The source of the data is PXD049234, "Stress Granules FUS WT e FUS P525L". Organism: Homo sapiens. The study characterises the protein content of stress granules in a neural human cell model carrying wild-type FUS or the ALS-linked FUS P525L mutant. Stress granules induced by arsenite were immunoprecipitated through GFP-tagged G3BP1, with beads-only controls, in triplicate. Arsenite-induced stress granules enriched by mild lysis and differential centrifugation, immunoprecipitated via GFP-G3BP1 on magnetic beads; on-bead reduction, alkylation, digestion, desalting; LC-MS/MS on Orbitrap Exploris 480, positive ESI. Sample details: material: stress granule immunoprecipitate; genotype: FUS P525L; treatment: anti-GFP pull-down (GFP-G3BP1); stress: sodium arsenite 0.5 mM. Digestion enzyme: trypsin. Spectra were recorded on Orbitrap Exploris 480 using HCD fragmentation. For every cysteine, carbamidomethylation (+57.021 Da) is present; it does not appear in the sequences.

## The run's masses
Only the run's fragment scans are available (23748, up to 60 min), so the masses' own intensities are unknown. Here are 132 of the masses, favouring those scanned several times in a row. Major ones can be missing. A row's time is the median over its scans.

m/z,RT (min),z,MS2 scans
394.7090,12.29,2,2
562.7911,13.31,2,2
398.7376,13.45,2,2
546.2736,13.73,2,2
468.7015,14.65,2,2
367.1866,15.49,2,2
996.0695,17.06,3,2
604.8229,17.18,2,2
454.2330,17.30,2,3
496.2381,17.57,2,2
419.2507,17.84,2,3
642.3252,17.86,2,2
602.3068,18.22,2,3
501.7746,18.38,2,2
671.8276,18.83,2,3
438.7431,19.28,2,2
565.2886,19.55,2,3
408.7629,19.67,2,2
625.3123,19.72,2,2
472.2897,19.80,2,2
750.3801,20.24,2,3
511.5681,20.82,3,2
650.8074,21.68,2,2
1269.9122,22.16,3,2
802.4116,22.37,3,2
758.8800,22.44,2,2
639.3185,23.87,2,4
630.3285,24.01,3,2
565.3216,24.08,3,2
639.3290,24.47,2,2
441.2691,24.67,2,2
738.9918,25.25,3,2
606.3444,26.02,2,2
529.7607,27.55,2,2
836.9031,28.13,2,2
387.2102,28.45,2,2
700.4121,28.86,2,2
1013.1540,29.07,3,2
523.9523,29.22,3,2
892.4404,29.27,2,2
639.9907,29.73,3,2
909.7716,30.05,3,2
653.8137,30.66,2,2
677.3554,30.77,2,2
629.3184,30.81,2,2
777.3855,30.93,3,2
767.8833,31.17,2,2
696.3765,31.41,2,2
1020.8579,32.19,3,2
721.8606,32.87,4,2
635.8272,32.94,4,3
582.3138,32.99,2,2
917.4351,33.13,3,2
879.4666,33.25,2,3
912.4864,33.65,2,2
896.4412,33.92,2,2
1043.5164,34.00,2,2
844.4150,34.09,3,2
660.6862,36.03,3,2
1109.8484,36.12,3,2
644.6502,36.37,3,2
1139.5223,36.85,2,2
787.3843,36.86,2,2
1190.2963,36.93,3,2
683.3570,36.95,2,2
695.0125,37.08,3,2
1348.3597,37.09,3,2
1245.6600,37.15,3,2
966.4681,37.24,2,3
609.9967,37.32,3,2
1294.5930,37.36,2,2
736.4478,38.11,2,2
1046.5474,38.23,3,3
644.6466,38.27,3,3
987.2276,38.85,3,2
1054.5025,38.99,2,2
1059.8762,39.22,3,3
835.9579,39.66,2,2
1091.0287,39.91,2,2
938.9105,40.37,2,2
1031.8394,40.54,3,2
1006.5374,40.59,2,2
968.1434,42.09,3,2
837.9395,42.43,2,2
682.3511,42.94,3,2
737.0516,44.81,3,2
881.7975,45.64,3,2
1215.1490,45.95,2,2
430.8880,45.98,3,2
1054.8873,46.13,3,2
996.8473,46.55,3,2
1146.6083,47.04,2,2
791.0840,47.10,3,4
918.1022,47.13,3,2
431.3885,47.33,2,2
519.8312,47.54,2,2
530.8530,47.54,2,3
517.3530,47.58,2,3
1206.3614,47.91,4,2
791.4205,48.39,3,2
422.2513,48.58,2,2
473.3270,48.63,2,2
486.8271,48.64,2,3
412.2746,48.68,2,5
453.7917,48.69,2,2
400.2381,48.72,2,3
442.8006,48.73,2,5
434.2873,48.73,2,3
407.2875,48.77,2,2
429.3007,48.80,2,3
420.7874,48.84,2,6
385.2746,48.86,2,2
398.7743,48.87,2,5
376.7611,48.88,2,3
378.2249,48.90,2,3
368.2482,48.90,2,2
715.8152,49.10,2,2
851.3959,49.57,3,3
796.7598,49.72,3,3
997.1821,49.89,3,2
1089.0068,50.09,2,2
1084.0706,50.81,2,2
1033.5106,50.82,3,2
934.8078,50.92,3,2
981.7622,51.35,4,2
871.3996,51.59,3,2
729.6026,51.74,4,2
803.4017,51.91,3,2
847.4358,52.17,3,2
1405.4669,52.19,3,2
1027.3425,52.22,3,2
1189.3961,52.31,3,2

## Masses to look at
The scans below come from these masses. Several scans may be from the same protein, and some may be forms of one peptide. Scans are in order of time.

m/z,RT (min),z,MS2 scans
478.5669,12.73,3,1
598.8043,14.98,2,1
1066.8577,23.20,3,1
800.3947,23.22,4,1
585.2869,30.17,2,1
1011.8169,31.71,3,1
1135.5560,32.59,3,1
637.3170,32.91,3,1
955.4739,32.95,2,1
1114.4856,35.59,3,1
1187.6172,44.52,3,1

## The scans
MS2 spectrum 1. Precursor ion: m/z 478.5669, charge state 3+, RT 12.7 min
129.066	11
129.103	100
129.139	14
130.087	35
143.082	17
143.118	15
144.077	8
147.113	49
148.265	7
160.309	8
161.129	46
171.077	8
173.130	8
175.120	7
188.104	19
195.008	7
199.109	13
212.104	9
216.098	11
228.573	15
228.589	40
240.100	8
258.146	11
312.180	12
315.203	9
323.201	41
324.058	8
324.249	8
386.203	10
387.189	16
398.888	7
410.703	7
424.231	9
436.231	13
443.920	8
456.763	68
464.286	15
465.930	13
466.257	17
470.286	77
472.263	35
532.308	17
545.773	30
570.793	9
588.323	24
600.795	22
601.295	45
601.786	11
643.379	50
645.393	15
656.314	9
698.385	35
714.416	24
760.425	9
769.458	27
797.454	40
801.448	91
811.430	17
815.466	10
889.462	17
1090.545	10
Ions assigned: [(129.10, "y1-18"), (130.09, "y1-17"), (147.11, "y1"), (188.10, "a2"), (216.10, "b2"), (258.15, "y2-18"), (323.20, "y5(2+)"), (386.20, "y3-18"), (387.19, "y3-17"), (436.23, "y7-18(2+)"), (532.31, "y4"), (545.77, "y9(2+)"), (600.80, "y10-18(2+)"), (601.30, "y10-17(2+)"), (645.39, "y5"), (760.43, "y6"), (889.46, "y7"), (1090.55, "y9")]
Top hit: NTQSNEDLKQEK (very high)
Source protein: Golgin subfamily A member 2 (GOLGA2, Q08379)

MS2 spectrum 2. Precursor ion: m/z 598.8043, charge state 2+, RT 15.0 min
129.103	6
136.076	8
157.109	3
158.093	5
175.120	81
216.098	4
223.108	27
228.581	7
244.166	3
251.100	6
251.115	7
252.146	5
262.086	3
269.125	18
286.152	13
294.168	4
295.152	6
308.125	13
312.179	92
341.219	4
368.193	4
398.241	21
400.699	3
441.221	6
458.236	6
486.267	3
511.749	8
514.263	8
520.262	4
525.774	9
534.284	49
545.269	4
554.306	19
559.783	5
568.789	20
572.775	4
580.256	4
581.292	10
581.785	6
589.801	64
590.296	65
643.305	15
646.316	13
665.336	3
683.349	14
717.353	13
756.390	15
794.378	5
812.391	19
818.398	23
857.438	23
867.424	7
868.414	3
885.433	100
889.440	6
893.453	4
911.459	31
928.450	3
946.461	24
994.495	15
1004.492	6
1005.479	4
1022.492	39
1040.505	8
Ions assigned: [(157.11, "y1-18"), (158.09, "y1-17"), (175.12, "y1"), (269.13, "b2-17"), (286.15, "b2"), (294.17, "y2-18"), (295.15, "y2-17"), (312.18, "y2"), (368.19, "b3-17"), (441.22, "y3"), (486.27, "a4"), (511.75, "b8(2+)"), (514.26, "b4"), (525.77, "y8-17(2+)"), (534.28, "y8(2+)"), (554.31, "y4"), (589.80, "precursor-18(2+)"), (590.30, "precursor-17(2+)"), (643.31, "b5"), (665.34, "y5-18"), (683.35, "y5"), (756.39, "b6"), (794.38, "y6-18"), (812.39, "y6"), (857.44, "a7"), (867.42, "b7-18"), (868.41, "b7-17"), (885.43, "b7"), (893.45, "y7-18"), (911.46, "y7"), (994.50, "a8"), (1022.49, "b8")]
Top hit: ERVEELEHR (very high)
Source protein: Golgin subfamily A member 2 (GOLGA2, Q08379)

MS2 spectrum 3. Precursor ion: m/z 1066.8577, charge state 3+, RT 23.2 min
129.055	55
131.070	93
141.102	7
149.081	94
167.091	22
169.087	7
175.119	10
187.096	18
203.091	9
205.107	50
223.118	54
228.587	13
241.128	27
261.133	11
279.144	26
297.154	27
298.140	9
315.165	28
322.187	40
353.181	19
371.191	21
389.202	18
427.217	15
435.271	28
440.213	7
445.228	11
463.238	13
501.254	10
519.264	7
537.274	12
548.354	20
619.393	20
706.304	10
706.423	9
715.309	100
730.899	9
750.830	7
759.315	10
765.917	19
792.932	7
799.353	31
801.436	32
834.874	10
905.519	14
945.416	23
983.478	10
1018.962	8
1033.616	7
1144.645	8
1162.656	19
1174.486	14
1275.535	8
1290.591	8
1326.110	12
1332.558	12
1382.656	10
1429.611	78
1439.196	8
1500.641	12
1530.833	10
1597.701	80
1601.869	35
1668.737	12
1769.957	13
Ions assigned: [(175.12, "y1"), (298.14, "internal PEA"), (322.19, "b3"), (435.27, "b4"), (440.21, "internal PEAAA"), (548.35, "b5"), (619.39, "b6"), (706.30, "y14-18(2+)"), (706.42, "b7"), (715.31, "y14(2+)"), (750.83, "y15(2+)"), (759.32, "y6"), (765.92, "b15(2+)"), (799.35, "y16(2+)"), (801.44, "b16(2+)"), (834.87, "y17(2+)"), (905.52, "b9"), (945.42, "y8"), (1018.96, "y21(2+)"), (1033.62, "b10"), (1144.65, "b11-18"), (1162.66, "b11"), (1174.49, "y11"), (1275.54, "y12"), (1290.59, "y26(2+)"), (1326.11, "y27(2+)"), (1332.56, "y13"), (1382.66, "y28(2+)"), (1429.61, "y14"), (1439.20, "y29(2+)"), (1500.64, "y15"), (1530.83, "b15"), (1597.70, "y16"), (1601.87, "b16"), (1668.74, "y17"), (1769.96, "b18")]
Top hit: LAHLLASAQKEPEAAAPAPGTGGDSVCGETHR (very high)
Source protein: Golgin subfamily A member 2 (GOLGA2, Q08379)

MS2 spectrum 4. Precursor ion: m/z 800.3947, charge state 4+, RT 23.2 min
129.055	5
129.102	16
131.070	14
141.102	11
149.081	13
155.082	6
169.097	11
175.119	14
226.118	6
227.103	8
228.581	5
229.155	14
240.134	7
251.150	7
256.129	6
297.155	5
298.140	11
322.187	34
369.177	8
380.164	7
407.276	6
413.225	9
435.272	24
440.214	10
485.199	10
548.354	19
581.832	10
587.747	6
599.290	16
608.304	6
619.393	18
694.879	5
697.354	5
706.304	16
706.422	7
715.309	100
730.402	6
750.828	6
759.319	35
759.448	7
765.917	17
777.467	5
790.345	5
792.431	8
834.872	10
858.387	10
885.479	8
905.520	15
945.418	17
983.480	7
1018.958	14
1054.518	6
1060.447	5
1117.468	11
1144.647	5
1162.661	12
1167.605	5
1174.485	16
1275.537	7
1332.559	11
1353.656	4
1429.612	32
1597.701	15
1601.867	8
The same neutral mass as scan 3, at another charge and at about the same time. Recurring here: that scan's y12, y13, y14, y14(2+), y15(2+), y16, y17(2+) and y21(2+).
Ions assigned: [(141.10, "internal AP-28"), (155.08, "internal PG"), (169.10, "internal AP"), (175.12, "y1"), (226.12, "internal APG"), (227.10, "internal EP"), (240.13, "internal AAP"), (251.15, "internal HL"), (256.13, "internal PGT"), (298.14, "internal PEA"), (322.19, "b3"), (369.18, "internal PEAA"), (380.16, "y6(2+)"), (407.28, "a4"), (413.23, "y3"), (435.27, "b4"), (440.21, "internal PEAAA"), (485.20, "internal PGTGGD"), (548.35, "b5"), (581.83, "b11(2+)"), (587.75, "y11(2+)"), (599.29, "y5"), (619.39, "b6"), (694.88, "b13(2+)"), (706.30, "y14-18(2+)"), (706.42, "b7"), (715.31, "y14(2+)"), (730.40, "b14(2+)"), (750.83, "y15(2+)"), (759.32, "y6"), (759.45, "b8-18"), (765.92, "b15(2+)"), (777.47, "b8"), (790.35, "y16-18(2+)"), (792.43, "b16-18(2+)"), (834.87, "y17(2+)"), (858.39, "y7"), (885.48, "b18(2+)"), (905.52, "b9"), (945.42, "y8"), (1018.96, "y21(2+)"), (1060.45, "y9"), (1117.47, "y10"), (1144.65, "b11-18"), (1162.66, "b11"), (1174.49, "y11"), (1275.54, "y12"), (1332.56, "y13"), (1429.61, "y14"), (1597.70, "y16"), (1601.87, "b16")]
Top hit: LAHLLASAQKEPEAAAPAPGTGGDSVCGETHR (very high)
Source protein: Golgin subfamily A member 2 (GOLGA2, Q08379)

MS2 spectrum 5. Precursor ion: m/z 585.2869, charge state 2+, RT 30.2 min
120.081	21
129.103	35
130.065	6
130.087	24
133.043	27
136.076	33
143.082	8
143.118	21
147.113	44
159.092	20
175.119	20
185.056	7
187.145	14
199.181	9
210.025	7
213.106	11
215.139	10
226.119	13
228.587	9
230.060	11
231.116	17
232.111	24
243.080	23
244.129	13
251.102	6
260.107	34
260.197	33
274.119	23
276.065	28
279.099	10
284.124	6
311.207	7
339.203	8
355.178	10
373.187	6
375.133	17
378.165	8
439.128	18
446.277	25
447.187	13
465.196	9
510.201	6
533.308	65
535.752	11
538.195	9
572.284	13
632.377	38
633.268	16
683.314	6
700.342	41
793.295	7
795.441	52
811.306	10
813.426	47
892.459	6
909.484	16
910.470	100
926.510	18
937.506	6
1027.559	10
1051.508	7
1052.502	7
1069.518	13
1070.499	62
Ions assigned: [(129.10, "y1-18"), (130.09, "y1-17"), (133.04, "immonium C(cam)"), (136.08, "immonium Y"), (147.11, "y1"), (159.09, "immonium W"), (232.11, "a2"), (251.10, "internal N(deam)Y-28"), (260.11, "b2"), (260.20, "y2"), (274.12, "internal SW"), (276.07, "internal CN(deam)"), (279.10, "internal N(deam)Y"), (355.18, "internal VSW-18"), (373.19, "internal VSW"), (375.13, "b3"), (378.17, "internal N(deam)YV"), (439.13, "internal CN(deam)Y"), (446.28, "y3"), (465.20, "internal N(deam)YVS"), (510.20, "a4"), (533.31, "y4"), (535.75, "y8(2+)"), (538.20, "b4"), (632.38, "y5"), (795.44, "y6"), (892.46, "y7-18"), (910.47, "y7"), (1070.50, "y8")]
Top hit: VCN(deam)YVSWIK (very high)
Source protein: Serine protease 1 (PRSS1, P00760, Bos taurus), a common contaminant

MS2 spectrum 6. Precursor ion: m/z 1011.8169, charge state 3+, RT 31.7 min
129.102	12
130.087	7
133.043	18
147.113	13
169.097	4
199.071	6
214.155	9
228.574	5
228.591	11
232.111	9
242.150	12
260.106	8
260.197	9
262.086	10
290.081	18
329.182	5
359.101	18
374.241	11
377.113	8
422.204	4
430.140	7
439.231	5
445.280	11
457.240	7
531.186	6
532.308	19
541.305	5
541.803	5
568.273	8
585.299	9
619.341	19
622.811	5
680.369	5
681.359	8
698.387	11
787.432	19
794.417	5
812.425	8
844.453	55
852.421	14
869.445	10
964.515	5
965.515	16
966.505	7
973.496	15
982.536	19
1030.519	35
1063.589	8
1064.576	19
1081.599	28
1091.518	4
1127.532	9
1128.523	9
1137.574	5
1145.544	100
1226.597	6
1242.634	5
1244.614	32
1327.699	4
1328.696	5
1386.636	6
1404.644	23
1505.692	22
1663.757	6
Ions assigned: [(129.10, "y1-18"), (130.09, "y1-17"), (133.04, "immonium C(cam)"), (147.11, "y1"), (169.10, "internal PA"), (214.16, "a2"), (232.11, "internal VC-28"), (242.15, "b2"), (260.11, "internal VC"), (260.20, "y2"), (262.09, "internal TC"), (290.08, "internal CE"), (329.18, "b3"), (359.10, "internal CES-18"), (374.24, "y3"), (377.11, "internal CES"), (439.23, "b4-18"), (445.28, "y4"), (457.24, "b4"), (532.31, "y5"), (568.27, "b5-17"), (585.30, "b5"), (619.34, "y6"), (622.81, "y13(2+)"), (680.37, "b6-18"), (681.36, "b6-17"), (698.39, "b6"), (787.43, "y8"), (794.42, "b7-18"), (812.43, "b7"), (844.45, "y9"), (852.42, "b8-17"), (869.45, "b8"), (964.52, "b9-18"), (965.52, "b9-17"), (973.50, "y10"), (982.54, "b9"), (1030.52, "y11"), (1063.59, "b10-18"), (1064.58, "b10-17"), (1081.60, "b10"), (1127.53, "y12-18"), (1128.52, "y12-17"), (1145.54, "y12"), (1226.60, "y13-18"), (1244.61, "y13"), (1386.64, "y14-18"), (1404.64, "y14"), (1505.69, "y15"), (1663.76, "y17")]
Top hit: QLSQQLNGLVCESATCVN(deam)GEGPASSANLK (very high)
Source protein: Golgin subfamily A member 2 (GOLGA2, Q08379)

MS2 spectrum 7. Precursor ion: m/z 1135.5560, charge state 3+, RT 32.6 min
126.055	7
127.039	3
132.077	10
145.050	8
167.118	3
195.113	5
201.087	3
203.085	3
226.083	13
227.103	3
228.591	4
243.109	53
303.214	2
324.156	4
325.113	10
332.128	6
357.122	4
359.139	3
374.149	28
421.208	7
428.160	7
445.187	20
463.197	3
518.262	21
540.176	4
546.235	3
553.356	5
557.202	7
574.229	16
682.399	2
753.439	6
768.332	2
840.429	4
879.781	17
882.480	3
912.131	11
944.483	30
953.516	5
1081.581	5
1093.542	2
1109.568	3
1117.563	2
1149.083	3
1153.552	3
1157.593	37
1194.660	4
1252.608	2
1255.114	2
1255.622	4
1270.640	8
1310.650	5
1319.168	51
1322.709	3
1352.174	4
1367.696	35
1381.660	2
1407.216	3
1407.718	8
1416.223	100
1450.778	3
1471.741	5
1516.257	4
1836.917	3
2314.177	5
Ions assigned: [(167.12, "internal PP-28"), (195.11, "internal PP"), (201.09, "internal AE"), (203.09, "internal MA"), (226.08, "b2-17"), (227.10, "internal EP"), (243.11, "b2"), (303.21, "y2"), (324.16, "internal EPP"), (332.13, "internal MAE"), (357.12, "b3-17"), (374.15, "b3"), (421.21, "internal EPPP"), (428.16, "b4-17"), (445.19, "b4"), (518.26, "internal PPPPE"), (546.24, "a5"), (553.36, "y4"), (557.20, "b5-17"), (574.23, "b5"), (682.40, "y5"), (753.44, "y6"), (768.33, "b7"), (882.48, "y7"), (953.52, "y8"), (1081.58, "y9"), (1149.08, "y21-17(2+)"), (1157.59, "y21(2+)"), (1194.66, "y10"), (1270.64, "y23(2+)"), (1310.65, "y24-17(2+)"), (1319.17, "y24(2+)"), (1322.71, "y11"), (1367.70, "y25(2+)"), (1407.22, "y26-18(2+)"), (1407.72, "y26-17(2+)"), (1416.22, "y26(2+)"), (1450.78, "y12"), (1471.74, "y27-18(2+)"), (1516.26, "y28(2+)"), (2314.18, "y21")]
Top hit: NQMAEPPPPEPPAGPSEVEQQLQAEAEHLRK (very high)
Source protein: Golgin subfamily A member 2 (GOLGA2, Q08379)

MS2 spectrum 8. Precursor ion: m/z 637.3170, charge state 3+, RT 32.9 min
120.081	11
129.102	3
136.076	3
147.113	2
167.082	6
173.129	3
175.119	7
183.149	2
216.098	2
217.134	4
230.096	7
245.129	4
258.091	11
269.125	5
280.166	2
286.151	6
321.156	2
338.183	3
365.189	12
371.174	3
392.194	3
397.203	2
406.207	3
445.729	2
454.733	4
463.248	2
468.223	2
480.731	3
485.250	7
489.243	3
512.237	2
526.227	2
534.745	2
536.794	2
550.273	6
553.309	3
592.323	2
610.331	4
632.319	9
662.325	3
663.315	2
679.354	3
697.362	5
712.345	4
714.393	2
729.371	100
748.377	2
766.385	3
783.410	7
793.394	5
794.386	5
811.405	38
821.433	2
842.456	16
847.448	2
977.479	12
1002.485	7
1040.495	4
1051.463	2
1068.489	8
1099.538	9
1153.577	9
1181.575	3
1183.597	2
Ions assigned: [(120.08, "immonium F"), (136.08, "immonium Y"), (175.12, "y1"), (217.13, "internal PF-28"), (230.10, "internal PC-28"), (245.13, "internal PF"), (258.09, "internal PC"), (269.13, "b2-17"), (286.15, "b2"), (321.16, "y2-17"), (338.18, "y2"), (365.19, "y5(2+)"), (371.17, "internal PCI"), (392.19, "internal PFF"), (397.20, "b8-18(2+)"), (406.21, "b8(2+)"), (445.73, "b9-18(2+)"), (454.73, "b9(2+)"), (468.22, "y3-17"), (485.25, "y3"), (534.75, "b10(2+)"), (550.27, "y8(2+)"), (553.31, "b5"), (592.32, "b6-18"), (610.33, "b6"), (632.32, "y4"), (679.35, "b7-18"), (697.36, "b7"), (712.35, "y5-17"), (729.37, "y5"), (783.41, "a8"), (793.39, "b8-18"), (794.39, "b8-17"), (811.41, "b8"), (842.46, "y6"), (1002.49, "y7"), (1040.50, "a10"), (1051.46, "b10-17"), (1068.49, "b10"), (1099.54, "y8"), (1153.58, "a11"), (1181.58, "b11")]
Top hit: ERPGLGSNPCIPFFYR (very high)
Source protein: Golgin subfamily A member 2 (GOLGA2, Q08379)

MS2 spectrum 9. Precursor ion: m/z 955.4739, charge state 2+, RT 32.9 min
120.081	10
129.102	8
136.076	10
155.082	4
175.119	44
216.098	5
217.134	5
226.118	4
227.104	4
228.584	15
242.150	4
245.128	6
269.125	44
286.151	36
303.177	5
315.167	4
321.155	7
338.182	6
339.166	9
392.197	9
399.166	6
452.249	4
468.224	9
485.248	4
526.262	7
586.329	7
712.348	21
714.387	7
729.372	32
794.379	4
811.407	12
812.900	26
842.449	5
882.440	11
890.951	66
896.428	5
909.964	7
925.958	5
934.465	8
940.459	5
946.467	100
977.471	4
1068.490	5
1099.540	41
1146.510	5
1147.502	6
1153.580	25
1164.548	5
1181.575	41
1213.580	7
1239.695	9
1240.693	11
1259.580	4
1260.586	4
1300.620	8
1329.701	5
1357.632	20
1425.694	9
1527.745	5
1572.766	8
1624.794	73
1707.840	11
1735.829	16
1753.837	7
The same neutral mass as scan 8, at another charge and at about the same time. Recurring here: scan 8's b10, b11, y1, y2, y3, y5, y6 and y8.
Ions assigned: [(120.08, "immonium F"), (136.08, "immonium Y"), (155.08, "internal PG"), (175.12, "y1"), (217.13, "internal PF-28"), (245.13, "internal PF"), (269.13, "b2-17"), (286.15, "b2"), (315.17, "internal GLGS"), (321.16, "y2-17"), (338.18, "y2"), (392.20, "internal PFF"), (468.22, "y3-17"), (485.25, "y3"), (526.26, "internal PGLGSN"), (712.35, "y5-17"), (729.37, "y5"), (794.38, "b8-17"), (811.41, "b8"), (812.90, "y14(2+)"), (842.45, "y6"), (882.44, "y15-17(2+)"), (890.95, "y15(2+)"), (946.47, "precursor-18(2+)"), (1068.49, "b10"), (1099.54, "y8"), (1153.58, "a11"), (1164.55, "b11-17"), (1181.58, "b11"), (1213.58, "y9"), (1300.62, "y10"), (1357.63, "y11"), (1425.69, "b13"), (1527.75, "y13"), (1572.77, "b14"), (1624.79, "y14"), (1707.84, "a15"), (1735.83, "b15")]
Top hit: ERPGLGSNPCIPFFYR (very high)
Source protein: Golgin subfamily A member 2 (GOLGA2, Q08379)

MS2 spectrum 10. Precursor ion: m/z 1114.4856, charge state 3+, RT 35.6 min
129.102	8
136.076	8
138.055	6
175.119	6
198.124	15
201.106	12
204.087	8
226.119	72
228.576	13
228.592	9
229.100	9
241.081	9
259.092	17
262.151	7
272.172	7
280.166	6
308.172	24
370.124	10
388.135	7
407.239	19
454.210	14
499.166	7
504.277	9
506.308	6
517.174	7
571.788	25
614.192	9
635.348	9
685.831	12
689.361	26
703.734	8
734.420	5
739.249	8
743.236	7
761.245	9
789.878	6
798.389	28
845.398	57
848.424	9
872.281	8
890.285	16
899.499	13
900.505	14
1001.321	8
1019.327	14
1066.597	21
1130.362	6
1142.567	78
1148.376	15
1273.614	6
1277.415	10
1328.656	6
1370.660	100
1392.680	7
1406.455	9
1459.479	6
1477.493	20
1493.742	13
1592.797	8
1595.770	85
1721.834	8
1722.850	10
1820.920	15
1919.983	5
Ions assigned: [(175.12, "y1"), (198.12, "internal PQ-28"), (201.11, "internal PM-28"), (226.12, "internal PQ"), (229.10, "internal PM"), (241.08, "b2-18"), (259.09, "b2"), (262.15, "y2"), (370.12, "b3-18"), (388.14, "b3"), (454.21, "internal PQPM"), (504.28, "y4"), (517.17, "internal EEEE"), (571.79, "y10(2+)"), (614.19, "b5-18"), (685.83, "y12(2+)"), (743.24, "b6-18"), (761.25, "b6"), (789.88, "y14-17(2+)"), (798.39, "y14(2+)"), (845.40, "y7"), (872.28, "b7-18"), (890.29, "b7"), (1001.32, "b8-18"), (1019.33, "b8"), (1130.36, "b9-18"), (1142.57, "y10"), (1148.38, "b9"), (1273.61, "y11"), (1277.42, "b10"), (1370.66, "y12"), (1406.46, "b11"), (1459.48, "b12-18"), (1477.49, "b12"), (1595.77, "y14")]
Top hit: EEEDEEEEEEEAVAVPQPMPSIPEDLESR (high)
Source protein: Golgin subfamily A member 2 (GOLGA2, Q08379)

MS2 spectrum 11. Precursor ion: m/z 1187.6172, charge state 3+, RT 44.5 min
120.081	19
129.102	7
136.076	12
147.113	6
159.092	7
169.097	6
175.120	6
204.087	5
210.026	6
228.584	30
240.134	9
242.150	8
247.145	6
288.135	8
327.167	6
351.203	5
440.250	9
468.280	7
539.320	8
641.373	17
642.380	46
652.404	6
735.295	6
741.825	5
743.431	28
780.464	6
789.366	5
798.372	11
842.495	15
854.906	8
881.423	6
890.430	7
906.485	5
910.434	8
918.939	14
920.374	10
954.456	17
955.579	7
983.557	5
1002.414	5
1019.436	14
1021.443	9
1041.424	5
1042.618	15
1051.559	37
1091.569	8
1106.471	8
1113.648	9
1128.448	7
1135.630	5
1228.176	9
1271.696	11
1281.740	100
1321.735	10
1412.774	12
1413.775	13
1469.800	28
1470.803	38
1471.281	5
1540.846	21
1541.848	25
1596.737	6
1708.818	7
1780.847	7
Ions assigned: none made
Top hit: unknown

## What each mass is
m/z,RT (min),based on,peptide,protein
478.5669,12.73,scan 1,NTQSNEDLKQEK,GOLGA2
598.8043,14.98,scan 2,ERVEELEHR,GOLGA2
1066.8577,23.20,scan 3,LAHLLASAQKEPEAAAPAPGTGGDSVCGETHR,GOLGA2
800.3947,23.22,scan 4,LAHLLASAQKEPEAAAPAPGTGGDSVCGETHR,GOLGA2
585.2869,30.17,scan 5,VCN(deam)YVSWIK,"PRSS1 of Bos taurus, a contaminant"
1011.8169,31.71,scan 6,QLSQQLNGLVCESATCVN(deam)GEGPASSANLK,GOLGA2
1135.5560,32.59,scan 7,NQMAEPPPPEPPAGPSEVEQQLQAEAEHLRK,GOLGA2
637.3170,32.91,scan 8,ERPGLGSNPCIPFFYR,GOLGA2
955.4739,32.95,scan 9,ERPGLGSNPCIPFFYR,GOLGA2
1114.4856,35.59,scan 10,EEEDEEEEEEEAVAVPQPMPSIPEDLESR,GOLGA2
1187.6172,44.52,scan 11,unknown,-

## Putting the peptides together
- Scans 1, 2, 3, 4, 6, 7, 8, 9 and 10: 7 peptides of Golgin subfamily A member 2 (GOLGA2, Q08379). These scans cover residues 129-157, 303-314, 444-474, 705-733, 768-799, 824-832 and 975-990 of its 1002 residues.